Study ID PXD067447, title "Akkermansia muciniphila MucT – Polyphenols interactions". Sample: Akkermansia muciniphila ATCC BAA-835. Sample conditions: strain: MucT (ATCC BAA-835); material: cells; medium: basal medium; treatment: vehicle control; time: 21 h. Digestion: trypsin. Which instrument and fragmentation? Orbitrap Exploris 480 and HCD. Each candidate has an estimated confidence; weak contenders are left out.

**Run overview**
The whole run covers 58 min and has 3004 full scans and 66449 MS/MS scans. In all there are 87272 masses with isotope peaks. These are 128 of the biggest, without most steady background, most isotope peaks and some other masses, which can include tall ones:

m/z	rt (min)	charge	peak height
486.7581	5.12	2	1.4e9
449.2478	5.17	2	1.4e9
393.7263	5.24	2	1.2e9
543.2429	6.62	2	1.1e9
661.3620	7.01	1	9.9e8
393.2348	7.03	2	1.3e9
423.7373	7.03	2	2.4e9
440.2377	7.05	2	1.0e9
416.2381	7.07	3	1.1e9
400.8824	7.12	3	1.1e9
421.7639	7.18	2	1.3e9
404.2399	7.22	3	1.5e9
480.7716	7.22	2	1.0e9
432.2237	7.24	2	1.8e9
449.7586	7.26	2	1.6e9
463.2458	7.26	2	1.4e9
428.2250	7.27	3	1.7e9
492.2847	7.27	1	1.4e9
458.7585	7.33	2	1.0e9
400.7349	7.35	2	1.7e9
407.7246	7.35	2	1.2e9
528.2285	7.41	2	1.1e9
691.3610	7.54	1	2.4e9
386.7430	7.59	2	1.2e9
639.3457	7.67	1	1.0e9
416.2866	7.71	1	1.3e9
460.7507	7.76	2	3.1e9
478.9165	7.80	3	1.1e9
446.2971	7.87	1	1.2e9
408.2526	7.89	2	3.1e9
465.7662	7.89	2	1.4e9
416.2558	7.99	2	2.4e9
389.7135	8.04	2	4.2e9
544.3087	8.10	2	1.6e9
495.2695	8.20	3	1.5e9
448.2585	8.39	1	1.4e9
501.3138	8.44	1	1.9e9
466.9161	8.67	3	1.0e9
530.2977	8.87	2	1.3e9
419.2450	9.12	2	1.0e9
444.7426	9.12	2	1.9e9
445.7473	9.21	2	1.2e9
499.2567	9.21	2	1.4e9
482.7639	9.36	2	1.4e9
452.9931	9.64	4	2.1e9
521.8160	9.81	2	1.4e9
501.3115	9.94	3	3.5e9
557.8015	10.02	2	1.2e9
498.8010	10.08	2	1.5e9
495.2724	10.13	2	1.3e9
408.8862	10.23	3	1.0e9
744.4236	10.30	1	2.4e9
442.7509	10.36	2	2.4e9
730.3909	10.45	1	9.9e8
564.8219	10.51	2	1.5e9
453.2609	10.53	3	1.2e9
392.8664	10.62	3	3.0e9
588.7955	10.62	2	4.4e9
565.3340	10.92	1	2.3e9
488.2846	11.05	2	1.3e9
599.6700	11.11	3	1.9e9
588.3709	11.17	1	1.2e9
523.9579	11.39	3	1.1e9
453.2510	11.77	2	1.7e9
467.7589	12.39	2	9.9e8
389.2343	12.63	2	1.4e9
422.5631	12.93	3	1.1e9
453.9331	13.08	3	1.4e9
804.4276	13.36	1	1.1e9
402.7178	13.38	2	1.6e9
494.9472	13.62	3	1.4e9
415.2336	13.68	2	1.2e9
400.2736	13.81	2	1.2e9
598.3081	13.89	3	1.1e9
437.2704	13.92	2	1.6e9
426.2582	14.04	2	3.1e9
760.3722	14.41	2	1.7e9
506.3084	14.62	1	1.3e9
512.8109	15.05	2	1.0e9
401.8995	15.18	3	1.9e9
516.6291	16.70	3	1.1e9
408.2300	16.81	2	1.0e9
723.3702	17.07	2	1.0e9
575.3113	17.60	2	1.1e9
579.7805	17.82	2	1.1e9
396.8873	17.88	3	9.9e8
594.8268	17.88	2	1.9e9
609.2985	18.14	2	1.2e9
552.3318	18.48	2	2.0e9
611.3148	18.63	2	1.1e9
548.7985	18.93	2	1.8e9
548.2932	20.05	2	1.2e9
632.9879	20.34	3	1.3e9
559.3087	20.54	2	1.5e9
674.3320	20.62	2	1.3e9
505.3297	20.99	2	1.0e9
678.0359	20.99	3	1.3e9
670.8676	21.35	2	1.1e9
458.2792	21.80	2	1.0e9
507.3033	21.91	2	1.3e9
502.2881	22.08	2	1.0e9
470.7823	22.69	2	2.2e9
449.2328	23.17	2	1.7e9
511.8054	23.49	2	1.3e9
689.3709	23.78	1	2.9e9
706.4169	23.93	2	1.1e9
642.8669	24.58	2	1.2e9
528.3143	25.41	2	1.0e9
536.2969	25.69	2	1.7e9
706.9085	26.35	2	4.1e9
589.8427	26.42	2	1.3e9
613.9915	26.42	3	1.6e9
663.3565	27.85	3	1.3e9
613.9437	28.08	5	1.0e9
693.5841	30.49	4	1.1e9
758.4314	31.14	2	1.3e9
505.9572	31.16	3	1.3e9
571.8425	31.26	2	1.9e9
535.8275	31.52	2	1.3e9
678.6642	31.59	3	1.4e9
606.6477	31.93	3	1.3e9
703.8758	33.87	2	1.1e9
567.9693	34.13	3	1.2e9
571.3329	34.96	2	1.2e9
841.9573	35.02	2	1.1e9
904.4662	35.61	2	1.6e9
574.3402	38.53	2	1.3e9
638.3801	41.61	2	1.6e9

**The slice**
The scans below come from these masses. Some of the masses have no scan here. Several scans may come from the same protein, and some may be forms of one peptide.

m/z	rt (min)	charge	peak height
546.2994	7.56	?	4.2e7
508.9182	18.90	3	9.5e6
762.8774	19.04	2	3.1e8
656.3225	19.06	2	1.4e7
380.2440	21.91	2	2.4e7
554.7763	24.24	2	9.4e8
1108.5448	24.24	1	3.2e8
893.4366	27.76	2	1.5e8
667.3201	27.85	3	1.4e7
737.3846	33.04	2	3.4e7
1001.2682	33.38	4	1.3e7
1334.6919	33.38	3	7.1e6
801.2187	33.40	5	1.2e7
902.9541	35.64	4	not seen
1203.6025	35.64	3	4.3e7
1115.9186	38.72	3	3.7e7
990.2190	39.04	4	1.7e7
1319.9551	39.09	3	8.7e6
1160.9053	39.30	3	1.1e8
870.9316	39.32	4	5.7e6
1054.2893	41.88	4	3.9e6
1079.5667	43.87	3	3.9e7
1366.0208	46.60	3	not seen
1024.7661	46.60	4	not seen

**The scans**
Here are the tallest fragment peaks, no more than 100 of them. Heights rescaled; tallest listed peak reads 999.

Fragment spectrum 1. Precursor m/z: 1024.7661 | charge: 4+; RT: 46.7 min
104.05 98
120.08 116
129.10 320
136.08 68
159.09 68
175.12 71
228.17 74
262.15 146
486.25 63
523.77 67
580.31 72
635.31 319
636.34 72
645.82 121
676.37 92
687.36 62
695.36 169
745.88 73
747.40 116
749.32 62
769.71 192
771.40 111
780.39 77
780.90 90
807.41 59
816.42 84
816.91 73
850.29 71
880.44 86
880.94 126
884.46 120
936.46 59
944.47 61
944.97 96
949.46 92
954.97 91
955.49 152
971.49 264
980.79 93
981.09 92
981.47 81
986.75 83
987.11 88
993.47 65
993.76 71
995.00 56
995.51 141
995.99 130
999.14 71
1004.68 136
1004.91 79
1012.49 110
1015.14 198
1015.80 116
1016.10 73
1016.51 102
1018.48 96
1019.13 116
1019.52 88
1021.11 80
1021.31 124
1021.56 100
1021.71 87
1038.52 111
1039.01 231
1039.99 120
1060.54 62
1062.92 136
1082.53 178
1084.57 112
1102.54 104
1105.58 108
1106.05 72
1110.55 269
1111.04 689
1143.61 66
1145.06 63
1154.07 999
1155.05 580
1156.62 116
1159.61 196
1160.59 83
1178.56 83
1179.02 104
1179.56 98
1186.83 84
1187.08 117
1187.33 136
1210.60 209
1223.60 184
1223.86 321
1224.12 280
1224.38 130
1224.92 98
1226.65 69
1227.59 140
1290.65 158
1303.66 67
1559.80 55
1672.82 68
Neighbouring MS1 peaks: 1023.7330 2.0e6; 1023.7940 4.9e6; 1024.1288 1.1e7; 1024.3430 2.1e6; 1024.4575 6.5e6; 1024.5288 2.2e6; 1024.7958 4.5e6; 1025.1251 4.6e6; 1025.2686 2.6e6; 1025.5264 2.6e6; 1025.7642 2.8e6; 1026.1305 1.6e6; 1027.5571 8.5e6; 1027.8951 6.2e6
Potential peptides:
1. VGIGSSVGEYPLMVTSVLPGEDGSTVVAGNAVRFDPESFR | 0.90
From: Prepilin-type N-terminal cleavage/methylation domain-containing protein (Amuc_0394, B2UNC1)
Identified fragments:
  1154.07 y22++
  129.10 a2
  635.31 y5
  1210.60 y23++
  1159.61 b12
  769.71 y22+++
  1223.60 y10
  1290.65 b13
  120.08 Imm-F
  1012.49 y19++
  104.05 Imm-M
  949.46 b10
  954.97 y18++
  175.12 y1
  136.08 Imm-Y
  1303.66 y25++
  1145.06 y22-H2O++
  807.41 y23+++
  1559.80 b16-H2O

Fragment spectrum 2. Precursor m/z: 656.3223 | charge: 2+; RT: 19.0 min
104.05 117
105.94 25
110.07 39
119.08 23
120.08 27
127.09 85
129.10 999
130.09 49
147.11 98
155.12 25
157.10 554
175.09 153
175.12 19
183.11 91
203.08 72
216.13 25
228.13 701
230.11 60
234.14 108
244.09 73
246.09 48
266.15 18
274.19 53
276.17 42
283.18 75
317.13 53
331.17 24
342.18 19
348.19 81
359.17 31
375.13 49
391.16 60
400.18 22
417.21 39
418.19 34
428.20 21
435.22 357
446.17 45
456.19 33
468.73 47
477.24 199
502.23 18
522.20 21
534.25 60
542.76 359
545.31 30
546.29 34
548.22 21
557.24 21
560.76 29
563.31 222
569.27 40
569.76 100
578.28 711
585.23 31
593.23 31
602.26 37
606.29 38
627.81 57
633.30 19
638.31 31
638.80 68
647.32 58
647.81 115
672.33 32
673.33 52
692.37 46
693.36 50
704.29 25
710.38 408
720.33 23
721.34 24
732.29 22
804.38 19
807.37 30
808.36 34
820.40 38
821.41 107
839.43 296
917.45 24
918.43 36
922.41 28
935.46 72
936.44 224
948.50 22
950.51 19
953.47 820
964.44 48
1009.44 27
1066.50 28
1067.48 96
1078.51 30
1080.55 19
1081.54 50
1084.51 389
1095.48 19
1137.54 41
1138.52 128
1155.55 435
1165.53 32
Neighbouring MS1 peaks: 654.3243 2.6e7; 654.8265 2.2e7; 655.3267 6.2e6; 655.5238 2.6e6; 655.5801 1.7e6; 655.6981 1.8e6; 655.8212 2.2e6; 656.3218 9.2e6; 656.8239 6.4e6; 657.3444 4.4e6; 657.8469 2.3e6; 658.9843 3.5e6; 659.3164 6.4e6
Potential peptides:
1. GVAMNEFKSNSK | 0.99
From: Prepilin-type N-terminal cleavage/methylation domain-containing protein (Amuc_0394, B2UNC1)
Identified fragments:
  129.10 a2
  953.47 y8
  578.28 y10++
  228.13 b3
  157.10 b2
  1155.55 y10
  710.38 y6
  1084.51 y9
  542.76 y9++
  435.22 y4
  839.43 y7
  936.44 y8-NH3
  563.31 y5
  477.24 y8++
  175.09 int AM-CO
  1138.52 y10-NH3
  104.05 Imm-M
  647.81 prec-NH3++
  234.14 y2
  821.41 y7-H2O
  569.76 y10-NH3++
  147.11 y1
  1067.48 y9-NH3
  348.19 y3
  244.09 int NE
  203.08 int AM
  935.46 y8-H2O
  391.16 int NEF
  534.25 y9-NH3++
  647.32 prec-H2O++
  627.81 y11++
  317.13 int AMN
  693.36 y6-NH3
  130.09 y1-NH3
  375.13 int MNE
  246.09 int MN
  468.73 y8-NH3++
  692.37 y6-H2O
  446.17 int AMNE
  276.17 int FK
  1137.54 y10-H2O
  569.27 y10-H2O++
  417.21 y4-H2O
  602.26 b6
  546.29 y5-NH3
  418.19 y4-NH3
  456.19 b5-NH3
  1165.53 b11
  359.17 b4
  585.23 b6-NH3
  1078.51 b10
  545.31 y5-H2O
  1066.50 y9-H2O
  120.08 Imm-F
  216.13 y2-H2O
  732.29 b7-NH3
  522.20 int MNEF

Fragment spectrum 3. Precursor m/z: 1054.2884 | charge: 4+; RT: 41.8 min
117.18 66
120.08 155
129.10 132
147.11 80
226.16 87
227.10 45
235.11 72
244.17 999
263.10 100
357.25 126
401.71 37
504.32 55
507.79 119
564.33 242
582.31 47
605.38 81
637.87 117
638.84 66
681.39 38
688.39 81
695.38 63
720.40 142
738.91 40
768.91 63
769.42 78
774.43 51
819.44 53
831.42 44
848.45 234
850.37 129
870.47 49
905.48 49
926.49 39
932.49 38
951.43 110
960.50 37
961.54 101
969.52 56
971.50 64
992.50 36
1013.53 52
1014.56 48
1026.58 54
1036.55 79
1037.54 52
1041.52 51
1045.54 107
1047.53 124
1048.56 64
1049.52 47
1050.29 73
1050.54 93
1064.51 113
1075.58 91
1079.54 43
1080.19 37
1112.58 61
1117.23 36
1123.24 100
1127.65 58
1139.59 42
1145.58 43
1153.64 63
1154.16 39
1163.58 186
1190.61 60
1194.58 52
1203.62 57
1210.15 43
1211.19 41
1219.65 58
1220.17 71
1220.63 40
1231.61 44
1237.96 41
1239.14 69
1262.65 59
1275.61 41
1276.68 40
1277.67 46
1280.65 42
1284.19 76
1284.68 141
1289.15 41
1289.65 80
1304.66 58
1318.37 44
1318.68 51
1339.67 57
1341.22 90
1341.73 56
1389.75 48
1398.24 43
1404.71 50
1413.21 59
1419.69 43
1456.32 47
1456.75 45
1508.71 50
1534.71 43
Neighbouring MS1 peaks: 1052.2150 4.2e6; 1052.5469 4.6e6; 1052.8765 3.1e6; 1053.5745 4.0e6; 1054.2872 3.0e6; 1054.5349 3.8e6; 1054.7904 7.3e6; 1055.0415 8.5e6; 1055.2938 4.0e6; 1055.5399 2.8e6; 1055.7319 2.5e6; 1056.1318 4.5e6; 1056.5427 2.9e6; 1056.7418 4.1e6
Potential peptides:
1. FDPESFRGKVLIFTTAQSAKTLELDDNDNLQDTFIPK | 0.99
From: Prepilin-type N-terminal cleavage/methylation domain-containing protein (Amuc_0394, B2UNC1)
Identified fragments:
  244.17 y2
  848.45 y7
  1163.58 b10
  120.08 Imm-F
  720.40 y6
  1284.68 b23++ isotope
  129.10 y1-H2O
  357.25 y3
  1064.51 b9
  961.54 y8
  263.10 b2
  1075.58 y9
  226.16 y2-H2O
  1289.65 y23++ isotope
  147.11 y1
  1284.19 b23++
  235.11 a2
  638.84 b11++
  1048.56 b19++
  695.38 b12++
  768.91 b13++
  1112.58 b20++
  1190.61 y10
  1413.21 y25++
  1304.66 y11
  1219.65 b22++
  1339.67 y24++
  969.52 b17++
  504.32 y4
  819.44 b14++
  1194.58 y21-NH3++
  1404.71 y25-NH3++
  905.48 b16++
  1389.75 b12
  227.10 int PE
  831.42 y7-NH3
  1145.58 b10-H2O
  1398.24 b25++
  1534.71 y13
  1419.69 y12
  1289.15 y23++
  1276.68 b11
  932.49 b25+++
  960.50 b17-H2O++

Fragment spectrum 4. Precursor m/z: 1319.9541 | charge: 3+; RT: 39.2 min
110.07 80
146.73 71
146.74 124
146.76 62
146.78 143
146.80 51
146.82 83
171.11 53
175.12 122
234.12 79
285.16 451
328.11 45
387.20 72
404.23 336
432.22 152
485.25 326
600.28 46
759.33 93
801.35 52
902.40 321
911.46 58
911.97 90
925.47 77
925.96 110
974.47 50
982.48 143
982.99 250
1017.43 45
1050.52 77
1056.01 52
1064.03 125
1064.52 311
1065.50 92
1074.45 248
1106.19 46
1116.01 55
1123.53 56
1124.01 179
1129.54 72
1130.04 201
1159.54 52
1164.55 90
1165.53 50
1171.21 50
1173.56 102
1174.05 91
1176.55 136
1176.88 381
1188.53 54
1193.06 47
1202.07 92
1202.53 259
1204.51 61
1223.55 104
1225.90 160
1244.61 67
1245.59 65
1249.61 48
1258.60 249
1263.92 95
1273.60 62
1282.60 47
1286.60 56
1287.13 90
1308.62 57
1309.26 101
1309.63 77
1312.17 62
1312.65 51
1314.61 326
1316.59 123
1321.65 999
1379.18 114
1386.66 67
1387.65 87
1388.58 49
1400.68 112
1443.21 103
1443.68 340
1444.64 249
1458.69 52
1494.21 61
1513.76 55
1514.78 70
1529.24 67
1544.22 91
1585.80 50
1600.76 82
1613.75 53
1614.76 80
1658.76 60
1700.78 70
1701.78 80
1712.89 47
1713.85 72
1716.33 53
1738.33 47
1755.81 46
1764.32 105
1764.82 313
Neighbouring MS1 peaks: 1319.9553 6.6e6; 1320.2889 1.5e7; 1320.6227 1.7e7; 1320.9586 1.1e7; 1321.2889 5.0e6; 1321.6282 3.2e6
Potential peptides:
1. LGNFPDDITADRVVAQHNYMSGLGALQGDTSNDYFR | 0.99
From: Prepilin-type N-terminal cleavage/methylation domain-containing protein (Amuc_0394, B2UNC1)
Identified fragments:
  285.16 b3
  404.23 a4
  485.25 y3
  902.40 y7
  982.99 b18++ isotope
  1074.45 y9
  432.22 b4
  982.48 b18++
  175.12 y1
  925.96 b17++ isotope
  759.33 b7
  110.07 Imm-H
  1701.78 y16 isotope
  1614.76 y15 isotope
  925.47 b17++
  1129.54 b20++
  1700.78 y16
  1513.76 b14
  1613.75 y15
  171.11 b2
  801.35 y6
  1193.06 b22-NH3++
  600.28 y4
  328.11 int PDD
  1017.43 y8

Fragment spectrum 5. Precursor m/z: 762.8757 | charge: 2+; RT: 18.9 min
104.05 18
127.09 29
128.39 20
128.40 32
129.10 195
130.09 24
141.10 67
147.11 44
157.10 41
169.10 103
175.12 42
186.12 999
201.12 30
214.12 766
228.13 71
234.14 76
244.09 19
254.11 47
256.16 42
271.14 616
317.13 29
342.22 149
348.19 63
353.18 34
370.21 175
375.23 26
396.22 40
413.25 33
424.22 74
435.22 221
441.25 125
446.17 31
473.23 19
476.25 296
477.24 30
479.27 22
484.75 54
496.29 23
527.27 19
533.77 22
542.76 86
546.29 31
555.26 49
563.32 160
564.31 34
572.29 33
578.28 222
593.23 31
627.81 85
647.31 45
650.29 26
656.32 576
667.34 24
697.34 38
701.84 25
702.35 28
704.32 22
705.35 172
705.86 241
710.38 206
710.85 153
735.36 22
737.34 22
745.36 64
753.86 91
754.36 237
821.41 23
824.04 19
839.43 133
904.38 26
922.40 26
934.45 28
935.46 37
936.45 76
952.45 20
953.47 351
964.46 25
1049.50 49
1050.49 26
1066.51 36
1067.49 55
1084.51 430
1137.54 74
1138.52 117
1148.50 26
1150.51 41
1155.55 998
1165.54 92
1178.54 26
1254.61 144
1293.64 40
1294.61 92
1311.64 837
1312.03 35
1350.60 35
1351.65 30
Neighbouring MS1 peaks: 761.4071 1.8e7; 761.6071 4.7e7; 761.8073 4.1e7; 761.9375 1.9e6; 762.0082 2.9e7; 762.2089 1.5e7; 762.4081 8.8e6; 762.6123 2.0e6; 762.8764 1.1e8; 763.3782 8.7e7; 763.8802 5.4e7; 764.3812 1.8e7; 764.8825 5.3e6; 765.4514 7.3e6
Compared with scan 2, this peptide measures about 213.11 Da heavier. The two peak together, so the shorter may have broken off the longer in the ion source. The peaks in common include scan 2's y7, y8, y8++, y9, y9++, y10, y10++ and y11++. Moved by the same mass: scan 2's b2 to 370.21 (b4 here), b3 to 441.25 (b5 here), b4 to 572.29 (b6 here).
Potential peptides:
1. NVGVAMNEFKSNSK | 0.99
From: Prepilin-type N-terminal cleavage/methylation domain-containing protein (Amuc_0394, B2UNC1)
Identified fragments:
  186.12 a2
  1155.55 y10
  1311.64 y12
  214.12 b2
  271.14 b3
  656.32 y12++
  1084.51 y9
  953.47 y8
  705.86 y13++
  754.36 prec-NH3++
  578.28 y10++
  435.22 y4
  710.38 y6
  129.10 y1-H2O
  370.21 b4
  563.32 y5
  342.22 a4
  1254.61 y11
  839.43 y7
  441.25 b5
  1138.52 y10-NH3
  1294.61 y12-NH3
  542.76 y9++
  627.81 y11++
  234.14 y2
  424.22 b5-NH3
  1137.54 y10-H2O
  228.13 int GVA
  348.19 y3
  1067.49 y9-NH3
  555.26 b6-NH3
  254.11 b3-NH3
  647.31 y12-H2O++
  147.11 y1
  256.16 int VGV
  157.10 int VG
  697.34 y13-NH3++
  935.46 y8-H2O
  353.18 b4-NH3
  413.25 a5
  572.29 b6
  546.29 y5-NH3
  446.17 int AMNE
  477.24 y8++
  317.13 int AMN
  130.09 y1-NH3
  821.41 y7-H2O
  244.09 int NE
  104.05 Imm-M

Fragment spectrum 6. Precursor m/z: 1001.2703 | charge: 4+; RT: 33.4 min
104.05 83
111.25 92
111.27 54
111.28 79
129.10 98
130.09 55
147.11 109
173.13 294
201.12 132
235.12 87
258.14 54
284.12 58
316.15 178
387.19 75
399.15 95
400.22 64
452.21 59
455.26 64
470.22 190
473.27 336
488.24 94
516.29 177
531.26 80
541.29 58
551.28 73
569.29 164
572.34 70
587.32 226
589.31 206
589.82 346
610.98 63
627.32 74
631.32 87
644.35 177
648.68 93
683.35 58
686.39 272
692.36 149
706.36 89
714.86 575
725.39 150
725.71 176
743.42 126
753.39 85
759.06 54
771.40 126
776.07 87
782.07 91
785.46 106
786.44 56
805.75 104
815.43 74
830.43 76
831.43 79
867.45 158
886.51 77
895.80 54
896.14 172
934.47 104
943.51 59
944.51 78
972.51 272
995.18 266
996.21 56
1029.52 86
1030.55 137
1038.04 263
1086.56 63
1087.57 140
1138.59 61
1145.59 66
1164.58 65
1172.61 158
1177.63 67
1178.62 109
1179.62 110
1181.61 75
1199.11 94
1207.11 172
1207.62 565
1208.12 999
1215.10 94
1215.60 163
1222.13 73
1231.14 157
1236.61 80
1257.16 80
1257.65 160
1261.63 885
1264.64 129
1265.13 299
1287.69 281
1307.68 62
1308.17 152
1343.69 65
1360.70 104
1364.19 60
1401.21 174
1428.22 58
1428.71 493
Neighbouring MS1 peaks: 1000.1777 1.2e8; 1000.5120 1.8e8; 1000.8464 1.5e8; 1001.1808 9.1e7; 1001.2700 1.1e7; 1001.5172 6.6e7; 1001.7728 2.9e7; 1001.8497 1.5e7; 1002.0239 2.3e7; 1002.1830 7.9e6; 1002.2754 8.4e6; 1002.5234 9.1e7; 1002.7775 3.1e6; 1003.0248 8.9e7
Potential peptides:
1. KGDNNKKVGIGSSVGEYPLMVTSVLPGEDGSTVVAGNAVR | 0.90
From: Prepilin-type N-terminal cleavage/methylation domain-containing protein (Amuc_0394, B2UNC1)
Identified fragments:
  1208.12 y24-NH3++
  714.86 y15++
  1207.62 y24-H2O++
  1428.71 y15
  1287.69 b25++
  972.51 b19++
  686.39 y7
  1038.04 b20++
  587.32 y6
  516.29 y5
  867.45 b17++
  1172.61 b23-H2O++
  1231.14 b24++
  725.39 b21+++
  692.36 b20+++
  1087.57 b21++
  1030.55 y11
  771.40 y16++
  785.46 y8
  648.68 b19+++
  1029.52 b20-NH3++
  104.05 Imm-M
  886.51 y9
  1181.61 b23++
  1222.13 b24-H2O++
  1145.59 y12
  400.22 b12+++
  610.98 b18+++
  284.12 b3-NH3
  759.06 b22+++
Another precursor seems to contribute: SLDATVPYYRDALGLGEPHIEEVPTQK (3+), giving y1 147.11, b2 201.12, b3 316.15, b4 387.19, y4 473.27, b5 488.24, y5 572.34, y7 830.43, y8 943.51, y10 1177.63

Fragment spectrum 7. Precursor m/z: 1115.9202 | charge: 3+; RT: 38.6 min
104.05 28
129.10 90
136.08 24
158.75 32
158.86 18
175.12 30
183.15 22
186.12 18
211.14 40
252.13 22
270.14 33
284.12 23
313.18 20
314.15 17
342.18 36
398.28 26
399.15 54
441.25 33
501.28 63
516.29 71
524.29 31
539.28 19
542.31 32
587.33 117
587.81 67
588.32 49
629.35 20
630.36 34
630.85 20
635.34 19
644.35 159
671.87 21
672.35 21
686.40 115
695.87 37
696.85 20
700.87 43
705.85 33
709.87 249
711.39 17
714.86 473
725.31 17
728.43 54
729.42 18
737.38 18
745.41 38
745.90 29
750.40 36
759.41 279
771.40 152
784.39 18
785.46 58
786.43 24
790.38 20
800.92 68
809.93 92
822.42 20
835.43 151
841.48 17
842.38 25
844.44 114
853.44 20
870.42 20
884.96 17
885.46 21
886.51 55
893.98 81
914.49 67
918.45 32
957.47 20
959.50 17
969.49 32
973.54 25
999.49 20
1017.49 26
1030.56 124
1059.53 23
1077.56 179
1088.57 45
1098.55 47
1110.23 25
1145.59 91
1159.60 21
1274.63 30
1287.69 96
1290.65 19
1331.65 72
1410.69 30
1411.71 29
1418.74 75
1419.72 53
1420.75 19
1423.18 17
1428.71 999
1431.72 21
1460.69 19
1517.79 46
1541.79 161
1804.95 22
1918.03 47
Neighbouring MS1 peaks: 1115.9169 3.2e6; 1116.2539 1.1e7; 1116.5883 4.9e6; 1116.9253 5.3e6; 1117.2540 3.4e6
Against scan 6, the neutral mass is about 656.31 Da lighter. Recurring here: scan 6's y6, y7, y9, y11, y12, y15, y15++ and y16++. Shifted by that mass, divided by the ion's charge: that scan's b17++ to 539.28 (b11++ here), b19++ to 644.35 (b13++ here), b20++ to 709.87 (b14++ here), b21++ to 759.41 (b15++ here), b23++ to 853.44 (b17++ here).
Potential peptides:
1. KVGIGSSVGEYPLMVTSVLPGEDGSTVVAGNAVR | 0.99
From: Prepilin-type N-terminal cleavage/methylation domain-containing protein (Amuc_0394, B2UNC1)
Identified fragments:
  1428.71 y15
  714.86 y15++
  759.41 b15++
  709.87 b14++
  1077.56 b11
  1541.79 y16
  644.35 b13++
  771.40 y16++
  1030.56 y11
  587.33 y6
  686.40 y7
  844.44 b17-H2O++
  1287.69 b13
  809.93 b16++
  1145.59 y12
  893.98 b18-H2O++
  1418.74 b14
  1331.65 y14
  516.29 y5
  800.92 b16-H2O++
  587.81 b12++
  914.49 b10
  785.46 b9
  886.51 y9
  399.15 int PGED
  728.43 b8
  1918.03 b19
  1517.79 b15
  700.87 b14-H2O++
  211.14 b2-NH3
  342.18 int PLM
  750.40 b15-H2O++
  441.25 int PLMV
  705.85 y15-H2O++
  1410.69 y15-H2O
  175.12 y1
  1274.63 y13
  104.05 Imm-M
  398.28 b4
  1110.23 prec-NH3+++
  973.54 y10
  136.08 Imm-Y
  284.12 int PGE
  1804.95 b18
  853.44 b17++
  635.34 b13-H2O++
  539.28 b11++

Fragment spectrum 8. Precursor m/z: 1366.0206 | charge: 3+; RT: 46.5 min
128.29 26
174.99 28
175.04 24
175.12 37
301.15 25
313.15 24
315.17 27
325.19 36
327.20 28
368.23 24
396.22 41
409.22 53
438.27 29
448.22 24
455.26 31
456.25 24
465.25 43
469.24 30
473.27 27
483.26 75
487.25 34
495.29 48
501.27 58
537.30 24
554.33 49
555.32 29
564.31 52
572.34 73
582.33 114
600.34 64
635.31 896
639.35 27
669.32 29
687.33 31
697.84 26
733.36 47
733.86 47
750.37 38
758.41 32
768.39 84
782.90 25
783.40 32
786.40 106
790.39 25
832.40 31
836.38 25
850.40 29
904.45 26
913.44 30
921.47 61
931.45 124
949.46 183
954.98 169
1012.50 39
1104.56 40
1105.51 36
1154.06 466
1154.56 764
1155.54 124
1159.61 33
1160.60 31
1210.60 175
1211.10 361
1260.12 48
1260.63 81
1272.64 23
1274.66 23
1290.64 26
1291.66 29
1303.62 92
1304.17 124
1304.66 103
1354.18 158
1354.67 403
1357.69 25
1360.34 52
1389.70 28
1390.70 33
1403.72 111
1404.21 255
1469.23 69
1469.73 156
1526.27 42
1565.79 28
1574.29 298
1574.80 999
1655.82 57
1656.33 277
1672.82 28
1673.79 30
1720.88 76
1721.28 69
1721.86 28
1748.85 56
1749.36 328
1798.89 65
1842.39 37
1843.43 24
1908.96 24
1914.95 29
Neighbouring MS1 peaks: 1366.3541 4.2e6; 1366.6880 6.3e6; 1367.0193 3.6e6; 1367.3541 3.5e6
The same neutral mass as scan 1, at another charge and at about the same time. Shared peaks include scan 1's b12, b13, y1, y5, y18++, y19++, y22++ and y23++.
Potential peptides:
1. VGIGSSVGEYPLMVTSVLPGEDGSTVVAGNAVRFDPESFR | 0.99
From: Prepilin-type N-terminal cleavage/methylation domain-containing protein (Amuc_0394, B2UNC1)
Identified fragments:
  1574.80 y30++ isotope
  635.31 y5
  1154.56 y22++ isotope
  1154.06 y22++
  1354.67 y26++ isotope
  1211.10 y23++ isotope
  1574.29 y30++
  1404.21 y27++ isotope
  949.46 b10
  1210.60 y23++
  954.98 y18++
  1354.18 y26++
  1469.73 y28++ isotope
  931.45 b10-H2O
  582.33 b7-H2O
  1403.72 y27++
  786.40 b9
  768.39 b9-H2O
  483.26 b6-H2O
  572.34 a7
  1469.23 y28++
  600.34 b7
  921.47 a10
  501.27 b6
  1655.82 y31++
  1748.85 y33++
  409.22 y3
  1360.34 prec-NH3+++
  1260.12 y24++
  733.86 y13++ isotope
  733.36 y13++
  396.22 b5-H2O
  1012.50 y19++
  175.12 y1
  1105.51 y21++
  1390.70 b14 isotope
  1159.61 b12
  758.41 a9
  783.40 y14++ isotope
  1291.66 b13 isotope
  669.32 y11++
  327.20 b4
  1389.70 b14
  1565.79 y30-NH3++
  639.35 b8-H2O
  473.27 a6
  315.17 int GIGS
  697.84 y12++
  1290.64 b13
  782.90 y14++
  1908.96 y18
  1272.64 b13-H2O

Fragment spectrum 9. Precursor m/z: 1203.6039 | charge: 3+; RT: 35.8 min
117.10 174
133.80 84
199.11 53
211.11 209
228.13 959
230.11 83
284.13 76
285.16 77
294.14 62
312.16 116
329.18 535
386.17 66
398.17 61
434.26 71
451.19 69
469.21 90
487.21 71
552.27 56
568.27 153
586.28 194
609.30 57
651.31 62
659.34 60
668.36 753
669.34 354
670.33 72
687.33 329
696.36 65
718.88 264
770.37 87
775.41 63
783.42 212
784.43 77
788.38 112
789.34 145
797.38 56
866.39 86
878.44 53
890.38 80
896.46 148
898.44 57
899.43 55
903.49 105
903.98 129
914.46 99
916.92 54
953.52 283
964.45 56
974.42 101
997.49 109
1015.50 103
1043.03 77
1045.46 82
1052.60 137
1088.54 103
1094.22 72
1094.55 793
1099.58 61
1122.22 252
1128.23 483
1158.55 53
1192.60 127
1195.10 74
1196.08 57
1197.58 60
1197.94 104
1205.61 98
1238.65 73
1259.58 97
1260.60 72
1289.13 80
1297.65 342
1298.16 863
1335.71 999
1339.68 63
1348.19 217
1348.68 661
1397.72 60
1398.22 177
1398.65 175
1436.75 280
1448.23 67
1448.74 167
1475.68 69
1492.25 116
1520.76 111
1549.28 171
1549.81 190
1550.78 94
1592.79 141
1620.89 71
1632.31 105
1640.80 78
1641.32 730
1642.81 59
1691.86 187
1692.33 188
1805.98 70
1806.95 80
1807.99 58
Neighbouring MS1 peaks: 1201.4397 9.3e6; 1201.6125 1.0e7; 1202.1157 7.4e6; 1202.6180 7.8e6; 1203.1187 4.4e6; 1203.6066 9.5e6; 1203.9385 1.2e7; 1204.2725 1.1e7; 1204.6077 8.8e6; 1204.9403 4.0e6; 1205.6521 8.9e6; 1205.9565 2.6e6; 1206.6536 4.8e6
Potential peptides:
1. VQTPSGGSTVTPNGEIYDGQALTPGEVGISYVMRK | 0.90
From: Prepilin-type N-terminal cleavage/methylation domain-containing protein (Amuc_0394, B2UNC1)
Identified fragments:
  1335.71 y12
  228.13 b2
  1298.16 y24++ isotope
  1094.55 b12-H2O
  668.36 y12++
  1348.68 y25++ isotope
  329.18 b3
  1297.65 y24++
  953.52 y8
  1436.75 y13
  718.88 y13++
  1348.19 y25++
  783.42 y6
  211.11 b2-NH3
  1398.22 y26++ isotope
  1448.74 y27++ isotope
  896.46 b10-H2O
  1052.60 y9
  903.98 y17++ isotope
  312.16 b3-NH3
  997.49 b11-H2O
  903.49 y17++
  1632.31 y32-NH3++
  1197.94 prec-NH3+++
  1015.50 b11
  914.46 b10
  230.11 int QT
  1289.13 y24-NH3++
  1640.80 y32++
  284.13 int PGE
  1238.65 y11
  434.26 y3
  487.21 int PSGGST
  1620.89 y15
  1805.98 y17
  1448.23 y27++
  386.17 int PSGGS
  1339.68 y25-NH3++
  775.41 y14++
  398.17 int PNGE
  1197.58 prec-H2O+++
  1397.72 y26++
  659.34 y12-H2O++
  609.30 b7-H2O
  797.38 b9-H2O
  552.27 b6-H2O
  199.11 int TP

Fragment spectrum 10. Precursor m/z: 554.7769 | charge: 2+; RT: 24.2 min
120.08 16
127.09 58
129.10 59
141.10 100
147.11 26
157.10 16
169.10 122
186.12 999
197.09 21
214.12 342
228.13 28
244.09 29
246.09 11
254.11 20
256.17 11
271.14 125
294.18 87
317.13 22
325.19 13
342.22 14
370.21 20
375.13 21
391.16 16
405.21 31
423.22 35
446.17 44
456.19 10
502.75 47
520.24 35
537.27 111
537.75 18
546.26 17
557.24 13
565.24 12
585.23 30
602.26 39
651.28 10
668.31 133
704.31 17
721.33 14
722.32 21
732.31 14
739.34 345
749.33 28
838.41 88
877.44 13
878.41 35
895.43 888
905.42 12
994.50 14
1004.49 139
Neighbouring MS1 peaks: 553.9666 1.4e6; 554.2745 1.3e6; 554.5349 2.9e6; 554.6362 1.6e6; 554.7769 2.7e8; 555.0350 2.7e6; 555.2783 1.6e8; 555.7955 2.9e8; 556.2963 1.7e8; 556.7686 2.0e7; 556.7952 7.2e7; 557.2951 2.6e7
Relative to scan 5, this peptide measures about 416.20 Da lighter. The peaks in common include that scan's b2, b3, b4 and y1. Shifted by that mass: scan 5's y6 to 294.18 (y2 here), y7 to 423.22 (y3 here), y8 to 537.27 (y4 here), y9 to 668.31 (y5 here), y10 to 739.34 (y6 here).
Potential peptides:
1. NVGVAMNEFK | 0.99
From: Prepilin-type N-terminal cleavage/methylation domain-containing protein (Amuc_0394, B2UNC1)
Identified fragments:
  186.12 a2
  895.43 y8
  739.34 y6
  214.12 b2
  668.31 y5
  271.14 b3
  537.27 y4
  838.41 y7
  294.18 y2
  129.10 y1-H2O
  446.17 int AMNE
  423.22 y3
  520.24 y4-NH3
  878.41 y8-NH3
  405.21 y3-H2O
  244.09 int NE
  228.13 int GVA
  147.11 y1
  317.13 int AMN
  722.32 y6-NH3
  375.13 int MNE
  197.09 b2-NH3
  254.11 b3-NH3
  370.21 b4
  546.26 prec-NH3++
  391.16 int NEF
  120.08 Imm-F
  157.10 int VG
  721.33 y6-H2O
  994.50 y9
  342.22 a4
  256.17 int VGV
  246.09 int MN
  651.28 y5-NH3

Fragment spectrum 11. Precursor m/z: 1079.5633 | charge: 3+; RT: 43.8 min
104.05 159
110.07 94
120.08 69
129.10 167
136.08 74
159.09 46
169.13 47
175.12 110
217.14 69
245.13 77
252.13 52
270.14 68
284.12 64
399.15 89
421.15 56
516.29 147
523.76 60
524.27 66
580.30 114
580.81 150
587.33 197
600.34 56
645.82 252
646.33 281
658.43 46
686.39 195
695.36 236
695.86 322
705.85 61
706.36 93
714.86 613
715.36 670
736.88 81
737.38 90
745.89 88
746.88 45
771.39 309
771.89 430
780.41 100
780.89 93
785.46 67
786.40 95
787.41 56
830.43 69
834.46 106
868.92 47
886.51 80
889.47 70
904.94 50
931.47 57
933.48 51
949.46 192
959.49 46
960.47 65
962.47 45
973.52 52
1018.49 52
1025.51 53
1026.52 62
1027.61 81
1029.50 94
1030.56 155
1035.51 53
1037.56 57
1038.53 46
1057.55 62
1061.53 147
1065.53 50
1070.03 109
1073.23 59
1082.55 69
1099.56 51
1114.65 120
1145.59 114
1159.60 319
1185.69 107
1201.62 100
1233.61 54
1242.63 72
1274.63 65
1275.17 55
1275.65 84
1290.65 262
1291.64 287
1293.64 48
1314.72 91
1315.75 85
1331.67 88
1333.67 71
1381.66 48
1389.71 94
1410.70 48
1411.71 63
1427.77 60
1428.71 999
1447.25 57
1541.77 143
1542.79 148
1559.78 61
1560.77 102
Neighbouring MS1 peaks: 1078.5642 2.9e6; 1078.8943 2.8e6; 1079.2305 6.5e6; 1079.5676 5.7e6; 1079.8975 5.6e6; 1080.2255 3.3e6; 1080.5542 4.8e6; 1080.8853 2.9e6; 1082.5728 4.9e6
Potential peptides:
1. VGIGSSVGEYPLM(ox)VTSVLPGEDGSTVVAGNAVR with an M+3 precursor | 0.90
From: Prepilin-type N-terminal cleavage/methylation domain-containing protein (Amuc_0394, B2UNC1)
Identified fragments:
  1428.71 y15
  715.36 y15++ isotope
  714.86 y15++
  1159.60 b12
  587.33 y6
  686.39 y7
  949.46 b10
  129.10 a2
  104.05 Imm-M
  1030.56 y11
  516.29 y5
  1145.59 y12
  175.12 y1
  786.40 b9
  1029.50 y21-NH3++
  706.36 y15-H2O++ isotope
  399.15 int PGED
  1331.67 y14
  886.51 y9
  136.08 Imm-Y
  785.46 y8
  1274.63 y13
  284.12 int PGE
  1026.52 y31+++
  705.85 y15-H2O++
  600.34 b7
  1410.70 y28++

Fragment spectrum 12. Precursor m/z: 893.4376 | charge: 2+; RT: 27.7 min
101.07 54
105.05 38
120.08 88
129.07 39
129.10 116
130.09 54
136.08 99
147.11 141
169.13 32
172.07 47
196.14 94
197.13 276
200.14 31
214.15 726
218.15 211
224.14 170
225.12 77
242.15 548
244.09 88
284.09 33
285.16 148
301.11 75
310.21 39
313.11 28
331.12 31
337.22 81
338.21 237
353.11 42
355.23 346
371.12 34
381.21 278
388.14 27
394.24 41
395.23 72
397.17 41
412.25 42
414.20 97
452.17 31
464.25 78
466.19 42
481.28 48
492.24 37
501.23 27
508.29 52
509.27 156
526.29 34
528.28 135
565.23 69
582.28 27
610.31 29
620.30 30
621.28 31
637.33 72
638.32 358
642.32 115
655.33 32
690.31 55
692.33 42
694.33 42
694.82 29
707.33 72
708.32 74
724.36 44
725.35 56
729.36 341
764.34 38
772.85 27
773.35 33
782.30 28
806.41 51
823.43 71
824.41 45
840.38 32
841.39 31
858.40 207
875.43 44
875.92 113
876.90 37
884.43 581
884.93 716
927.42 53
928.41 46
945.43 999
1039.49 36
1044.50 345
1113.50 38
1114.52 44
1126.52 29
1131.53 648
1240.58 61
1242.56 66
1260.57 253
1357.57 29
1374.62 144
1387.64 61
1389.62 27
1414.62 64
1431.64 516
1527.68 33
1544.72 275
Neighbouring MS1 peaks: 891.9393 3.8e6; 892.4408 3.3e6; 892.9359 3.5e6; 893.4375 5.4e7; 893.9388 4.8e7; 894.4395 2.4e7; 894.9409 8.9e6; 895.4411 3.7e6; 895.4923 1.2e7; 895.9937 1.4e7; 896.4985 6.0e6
Potential peptides:
1. QLLGNESVSESNFYAK | 0.99
From: Prepilin-type N-terminal cleavage/methylation domain-containing protein (Amuc_0394, B2UNC1)
Identified fragments:
  945.43 y8
  214.15 a2
  884.93 prec-H2O++ isotope
  1131.53 y10
  884.43 prec-H2O++
  242.15 b2
  1431.64 y13
  638.32 b6-NH3
  355.23 b3
  1044.50 y9
  729.36 y6
  381.21 y3
  1544.72 y14
  1260.57 y11
  338.21 b3-NH3
  218.15 y2
  858.40 y7
  224.14 b2-H2O
  509.27 b5-NH3
  285.16 int LGN
  1374.62 y12
  147.11 y1
  528.28 y4
  129.10 y1-H2O
  642.32 y5
  136.08 Imm-Y
  414.20 int LGNE
  244.09 int NE
  120.08 Imm-F
  337.22 b3-H2O
  225.12 b2-NH3
  301.11 int GNE
  637.33 b6-H2O
  395.23 b4-NH3
  823.43 b8-H2O
  1242.56 y11-H2O
  1414.62 y13-NH3
  1240.58 b12-H2O
  1387.64 b13-H2O
  725.35 b7-NH3
  101.07 a1
  130.09 y1-NH3
  927.42 y8-H2O
  508.29 b5-H2O
  172.07 int GN
  928.41 y8-NH3
  824.41 b8-NH3
  724.36 b7-H2O
  412.25 b4
  394.24 b4-H2O
  526.29 b5
  331.12 int NES
  200.14 y2-H2O

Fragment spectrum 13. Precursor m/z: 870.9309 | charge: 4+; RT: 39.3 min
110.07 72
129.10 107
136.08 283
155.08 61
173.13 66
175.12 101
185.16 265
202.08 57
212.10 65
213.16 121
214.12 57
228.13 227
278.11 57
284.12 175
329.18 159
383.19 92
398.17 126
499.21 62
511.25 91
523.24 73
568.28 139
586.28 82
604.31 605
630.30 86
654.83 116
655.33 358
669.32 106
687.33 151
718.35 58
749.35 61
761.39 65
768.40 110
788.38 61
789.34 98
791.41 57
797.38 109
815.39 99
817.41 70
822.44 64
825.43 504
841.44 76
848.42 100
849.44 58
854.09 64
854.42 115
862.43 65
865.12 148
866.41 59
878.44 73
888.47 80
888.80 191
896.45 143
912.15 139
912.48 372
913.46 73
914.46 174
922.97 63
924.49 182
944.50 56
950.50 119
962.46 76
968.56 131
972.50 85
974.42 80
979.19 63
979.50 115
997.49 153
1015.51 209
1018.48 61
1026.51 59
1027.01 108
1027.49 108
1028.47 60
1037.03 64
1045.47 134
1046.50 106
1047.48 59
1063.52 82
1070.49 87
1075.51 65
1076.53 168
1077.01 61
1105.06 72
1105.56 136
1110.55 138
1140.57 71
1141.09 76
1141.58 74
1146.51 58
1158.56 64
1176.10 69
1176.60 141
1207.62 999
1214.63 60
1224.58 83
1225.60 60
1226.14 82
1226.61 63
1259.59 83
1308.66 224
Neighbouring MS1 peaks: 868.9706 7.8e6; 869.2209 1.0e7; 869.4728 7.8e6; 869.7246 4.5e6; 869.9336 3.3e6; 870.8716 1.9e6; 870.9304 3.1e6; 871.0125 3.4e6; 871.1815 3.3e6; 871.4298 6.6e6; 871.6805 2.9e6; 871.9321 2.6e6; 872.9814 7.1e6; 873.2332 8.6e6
Compared with scan 9, this peptide measures about 128.10 Da lighter. The peaks in common include that scan's b2, b3, b10 and b11. Moved by the same mass: scan 9's y6 to 655.33 (y5 here), y8 to 825.43 (y7 here), y9 to 924.49 (y8 here), y11 to 1110.55 (y10 here), y12 to 1207.62 (y11 here).
Potential peptides:
1. VQTPSGGSTVTPNGEIYDGQALTPGEVGISYVMR | 0.90
From: Prepilin-type N-terminal cleavage/methylation domain-containing protein (Amuc_0394, B2UNC1)
Identified fragments:
  1207.62 y11
  604.31 y11++
  825.43 y7
  655.33 y5
  136.08 Imm-Y
  228.13 b2
  1308.66 y12
  1015.51 b11
  924.49 y8
  284.12 int PGE
  914.46 b10
  329.18 b3
  997.49 b11-H2O
  896.45 b10-H2O
  568.28 y4
  1110.55 y10
  398.17 int PNGE
  654.83 y12++
  768.40 y6
  797.38 b9-H2O
  1027.01 y19-NH3++ isotope
  175.12 y1
  815.39 b9
  511.25 int PNGEI
  212.10 int PN
  1226.61 b13
  155.08 int PG
  1026.51 y19-NH3++
  202.08 int SGG

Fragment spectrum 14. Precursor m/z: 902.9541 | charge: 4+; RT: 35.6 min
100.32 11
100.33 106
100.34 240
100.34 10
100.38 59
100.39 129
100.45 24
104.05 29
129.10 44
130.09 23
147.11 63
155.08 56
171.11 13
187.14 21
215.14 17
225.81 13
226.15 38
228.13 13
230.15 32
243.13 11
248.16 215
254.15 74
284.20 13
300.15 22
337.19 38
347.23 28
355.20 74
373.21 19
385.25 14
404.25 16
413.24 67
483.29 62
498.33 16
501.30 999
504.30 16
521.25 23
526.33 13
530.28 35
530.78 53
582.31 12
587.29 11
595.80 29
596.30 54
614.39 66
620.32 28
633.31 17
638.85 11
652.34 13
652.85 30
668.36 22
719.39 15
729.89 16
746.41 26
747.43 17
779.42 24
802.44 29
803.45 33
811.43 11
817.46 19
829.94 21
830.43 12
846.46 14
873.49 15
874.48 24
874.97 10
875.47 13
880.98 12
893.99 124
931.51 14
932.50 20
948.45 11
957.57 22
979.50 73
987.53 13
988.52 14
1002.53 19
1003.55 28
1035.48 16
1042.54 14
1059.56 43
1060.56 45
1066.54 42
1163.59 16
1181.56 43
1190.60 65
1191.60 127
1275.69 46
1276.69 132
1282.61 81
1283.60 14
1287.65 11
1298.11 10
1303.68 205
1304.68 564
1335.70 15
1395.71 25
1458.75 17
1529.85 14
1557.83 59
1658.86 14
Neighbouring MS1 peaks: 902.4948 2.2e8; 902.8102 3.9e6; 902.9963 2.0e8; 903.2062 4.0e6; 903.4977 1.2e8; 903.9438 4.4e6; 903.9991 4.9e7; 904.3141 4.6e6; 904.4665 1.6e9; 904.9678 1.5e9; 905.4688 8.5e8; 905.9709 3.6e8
Same neutral mass as scan 9, at another charge and at about the same time. The peaks in common include scan 9's b2, y12 and y12++.
Potential peptides:
1. VQTPSGGSTVTPNGEIYDGQALTPGEVGISYVMRK | 0.60
2. anything else | 0.40
From: Prepilin-type N-terminal cleavage/methylation domain-containing protein (Amuc_0394, B2UNC1), if the peptide is right
Identified fragments:
  147.11 y1
  129.10 y1-H2O
  104.05 Imm-M
  802.44 y15-NH3++
  130.09 y1-NH3
  668.36 y12++
  1163.59 y21++
  1335.70 y12
  1042.54 y19++
  228.13 b2
  875.47 y16++ isotope
  582.31 y10-H2O++
  874.97 y16++
Another precursor seems to contribute: ISFRELANAGMIPGVTK (2+), giving y2 248.16, y3 347.23, y4 404.25, y5 501.30, y6 614.39, b6 746.41, b7 817.46, y9 873.49, y10 987.53, b9 1002.53, b10 1059.56, b11 1190.60, b12 1303.68

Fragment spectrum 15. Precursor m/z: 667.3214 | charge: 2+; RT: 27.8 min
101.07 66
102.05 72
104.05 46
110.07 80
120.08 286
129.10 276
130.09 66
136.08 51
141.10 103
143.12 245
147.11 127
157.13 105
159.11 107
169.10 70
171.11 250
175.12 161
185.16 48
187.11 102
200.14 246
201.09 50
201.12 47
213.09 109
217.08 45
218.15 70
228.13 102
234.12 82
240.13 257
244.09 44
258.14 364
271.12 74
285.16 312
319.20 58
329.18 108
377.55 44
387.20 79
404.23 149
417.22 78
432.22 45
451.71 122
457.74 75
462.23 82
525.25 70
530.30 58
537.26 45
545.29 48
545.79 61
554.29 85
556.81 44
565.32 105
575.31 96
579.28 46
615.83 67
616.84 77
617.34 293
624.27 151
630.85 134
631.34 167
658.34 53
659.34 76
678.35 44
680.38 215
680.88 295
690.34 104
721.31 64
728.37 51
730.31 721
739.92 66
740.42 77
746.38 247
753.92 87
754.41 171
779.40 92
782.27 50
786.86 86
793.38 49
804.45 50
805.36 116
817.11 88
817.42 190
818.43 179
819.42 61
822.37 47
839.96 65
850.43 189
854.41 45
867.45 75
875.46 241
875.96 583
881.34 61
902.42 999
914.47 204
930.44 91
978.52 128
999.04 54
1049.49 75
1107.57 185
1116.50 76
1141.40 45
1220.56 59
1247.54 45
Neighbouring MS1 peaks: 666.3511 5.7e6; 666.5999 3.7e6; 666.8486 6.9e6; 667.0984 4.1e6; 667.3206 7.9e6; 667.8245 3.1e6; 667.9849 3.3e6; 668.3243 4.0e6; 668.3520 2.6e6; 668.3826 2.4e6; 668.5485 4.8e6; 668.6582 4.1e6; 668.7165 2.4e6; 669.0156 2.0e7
Relative to scan 4, this peptide measures about 2624.21 Da lighter. The peaks in common include scan 4's b2, b3, b4 and y1.
Potential peptides:
1. LGNFPDDITADR | 0.99
From: Prepilin-type N-terminal cleavage/methylation domain-containing protein (Amuc_0394, B2UNC1)
Identified fragments:
  902.42 y8
  285.16 b3
  120.08 Imm-F
  171.11 b2
  143.12 a2
  175.12 y1
  404.23 a4
  451.71 y8++
  805.36 y7
  690.34 y6
  575.31 y5
  462.23 y4
  1049.49 y9
  525.25 y9++
  1220.56 y11
  432.22 b4
Another precursor seems to contribute: VASVAIPDMGEHDVMETAK (3+), giving y1 147.11, y2 218.15, b3 258.14, y3 319.20, y5 579.28, y6 678.35, y8 930.44, y10 1116.50, y11 1247.54

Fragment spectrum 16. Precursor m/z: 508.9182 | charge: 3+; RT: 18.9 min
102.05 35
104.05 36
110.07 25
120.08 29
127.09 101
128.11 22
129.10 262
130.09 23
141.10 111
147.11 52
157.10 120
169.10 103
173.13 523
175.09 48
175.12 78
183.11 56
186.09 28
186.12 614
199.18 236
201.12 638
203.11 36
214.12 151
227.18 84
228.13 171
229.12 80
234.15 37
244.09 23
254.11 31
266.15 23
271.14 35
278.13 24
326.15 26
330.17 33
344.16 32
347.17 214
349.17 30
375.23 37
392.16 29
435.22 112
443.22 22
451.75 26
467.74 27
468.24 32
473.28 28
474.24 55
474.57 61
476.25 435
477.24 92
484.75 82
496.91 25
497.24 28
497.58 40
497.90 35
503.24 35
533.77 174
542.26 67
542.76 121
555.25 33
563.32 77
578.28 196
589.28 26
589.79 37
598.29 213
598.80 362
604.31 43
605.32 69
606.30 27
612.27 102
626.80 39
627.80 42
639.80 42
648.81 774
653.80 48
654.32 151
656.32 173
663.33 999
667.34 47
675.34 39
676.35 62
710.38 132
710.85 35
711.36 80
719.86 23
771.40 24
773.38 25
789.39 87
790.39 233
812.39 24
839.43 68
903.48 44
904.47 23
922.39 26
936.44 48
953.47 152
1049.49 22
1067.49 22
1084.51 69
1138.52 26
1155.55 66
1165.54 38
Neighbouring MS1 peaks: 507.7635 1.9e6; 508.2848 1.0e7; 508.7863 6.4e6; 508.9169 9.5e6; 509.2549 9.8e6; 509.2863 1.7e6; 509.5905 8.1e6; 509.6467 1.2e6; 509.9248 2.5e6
The same neutral mass as scan 5, at another charge and at about the same time. Recurring here: that scan's y6, y7, y8, y9, y9++, y10, y10++ and y12++.
Potential peptides:
1. NVGVAMNEFKSNSK | 0.90
From: Prepilin-type N-terminal cleavage/methylation domain-containing protein (Amuc_0394, B2UNC1)
Identified fragments:
  186.12 a2
  129.10 y1-H2O
  578.28 y10++
  656.32 y12++
  228.13 int GVA
  953.47 y8
  214.12 b2
  710.38 y6
  542.76 y9++
  435.22 y4
  477.24 int FKSN
  563.32 y5
  1084.51 y9
  839.43 y7
  1155.55 y10
  147.11 y1
  936.44 y8-NH3
  234.15 y2
  589.79 b11++ isotope
  104.05 Imm-M
  271.14 b3
  503.24 prec-NH3+++
  102.05 Imm-E
  555.25 b6-NH3
  254.11 b3-NH3
  120.08 Imm-F
  589.28 b11++
  1138.52 y10-NH3
  130.09 y1-NH3
Another precursor seems to contribute: LLNASAVPCK (2+), giving b2 227.18, y3 347.17, y6 604.31, y7 675.34, y8 789.39

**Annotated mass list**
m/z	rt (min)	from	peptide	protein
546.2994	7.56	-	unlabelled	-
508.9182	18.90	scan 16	NVGVAMNEFKSNSK	Prepilin-type N-terminal cleavage/methylation domain-containing protein (B2UNC1)
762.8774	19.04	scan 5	NVGVAMNEFKSNSK	Prepilin-type N-terminal cleavage/methylation domain-containing protein (B2UNC1)
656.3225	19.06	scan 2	GVAMNEFKSNSK	Prepilin-type N-terminal cleavage/methylation domain-containing protein (B2UNC1)
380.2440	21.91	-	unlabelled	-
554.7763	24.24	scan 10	NVGVAMNEFK	Prepilin-type N-terminal cleavage/methylation domain-containing protein (B2UNC1)
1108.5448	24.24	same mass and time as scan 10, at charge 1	NVGVAMNEFK	Prepilin-type N-terminal cleavage/methylation domain-containing protein (B2UNC1)
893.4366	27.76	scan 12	QLLGNESVSESNFYAK	Prepilin-type N-terminal cleavage/methylation domain-containing protein (B2UNC1)
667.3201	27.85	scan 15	LGNFPDDITADR	Prepilin-type N-terminal cleavage/methylation domain-containing protein (B2UNC1)
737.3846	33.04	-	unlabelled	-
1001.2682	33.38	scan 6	KGDNNKKVGIGSSVGEYPLMVTSVLPGEDGSTVVAGNAVR	Prepilin-type N-terminal cleavage/methylation domain-containing protein (B2UNC1)
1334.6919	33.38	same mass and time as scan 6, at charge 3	KGDNNKKVGIGSSVGEYPLMVTSVLPGEDGSTVVAGNAVR	Prepilin-type N-terminal cleavage/methylation domain-containing protein (B2UNC1)
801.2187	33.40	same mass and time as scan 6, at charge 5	KGDNNKKVGIGSSVGEYPLMVTSVLPGEDGSTVVAGNAVR	Prepilin-type N-terminal cleavage/methylation domain-containing protein (B2UNC1)
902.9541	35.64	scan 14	VQTPSGGSTVTPNGEIYDGQALTPGEVGISYVMRK (uncertain)	Prepilin-type N-terminal cleavage/methylation domain-containing protein (B2UNC1), if the peptide is right
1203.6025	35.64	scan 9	VQTPSGGSTVTPNGEIYDGQALTPGEVGISYVMRK	Prepilin-type N-terminal cleavage/methylation domain-containing protein (B2UNC1)
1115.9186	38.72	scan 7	KVGIGSSVGEYPLMVTSVLPGEDGSTVVAGNAVR	Prepilin-type N-terminal cleavage/methylation domain-containing protein (B2UNC1)
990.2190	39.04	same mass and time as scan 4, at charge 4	LGNFPDDITADRVVAQHNYMSGLGALQGDTSNDYFR	Prepilin-type N-terminal cleavage/methylation domain-containing protein (B2UNC1)
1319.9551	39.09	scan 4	LGNFPDDITADRVVAQHNYMSGLGALQGDTSNDYFR	Prepilin-type N-terminal cleavage/methylation domain-containing protein (B2UNC1)
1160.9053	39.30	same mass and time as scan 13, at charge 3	VQTPSGGSTVTPNGEIYDGQALTPGEVGISYVMR	Prepilin-type N-terminal cleavage/methylation domain-containing protein (B2UNC1)
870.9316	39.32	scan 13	VQTPSGGSTVTPNGEIYDGQALTPGEVGISYVMR	Prepilin-type N-terminal cleavage/methylation domain-containing protein (B2UNC1)
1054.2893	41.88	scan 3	FDPESFRGKVLIFTTAQSAKTLELDDNDNLQDTFIPK	Prepilin-type N-terminal cleavage/methylation domain-containing protein (B2UNC1)
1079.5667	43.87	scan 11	VGIGSSVGEYPLM(ox)VTSVLPGEDGSTVVAGNAVR with an M+3 precursor	Prepilin-type N-terminal cleavage/methylation domain-containing protein (B2UNC1)
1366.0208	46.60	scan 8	VGIGSSVGEYPLMVTSVLPGEDGSTVVAGNAVRFDPESFR	Prepilin-type N-terminal cleavage/methylation domain-containing protein (B2UNC1)
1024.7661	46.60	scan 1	VGIGSSVGEYPLMVTSVLPGEDGSTVVAGNAVRFDPESFR	Prepilin-type N-terminal cleavage/methylation domain-containing protein (B2UNC1)

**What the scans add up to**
- Scans 1, 2, 3, 4, 5, 6, 7, 8, 9, 10, 11, 12, 13, 15 and 16: 13 peptides of Prepilin-type N-terminal cleavage/methylation domain-containing protein (Amuc_0394, B2UNC1). These scans cover residues 55-231 of its 252 residues. Scan 14 may belong here too.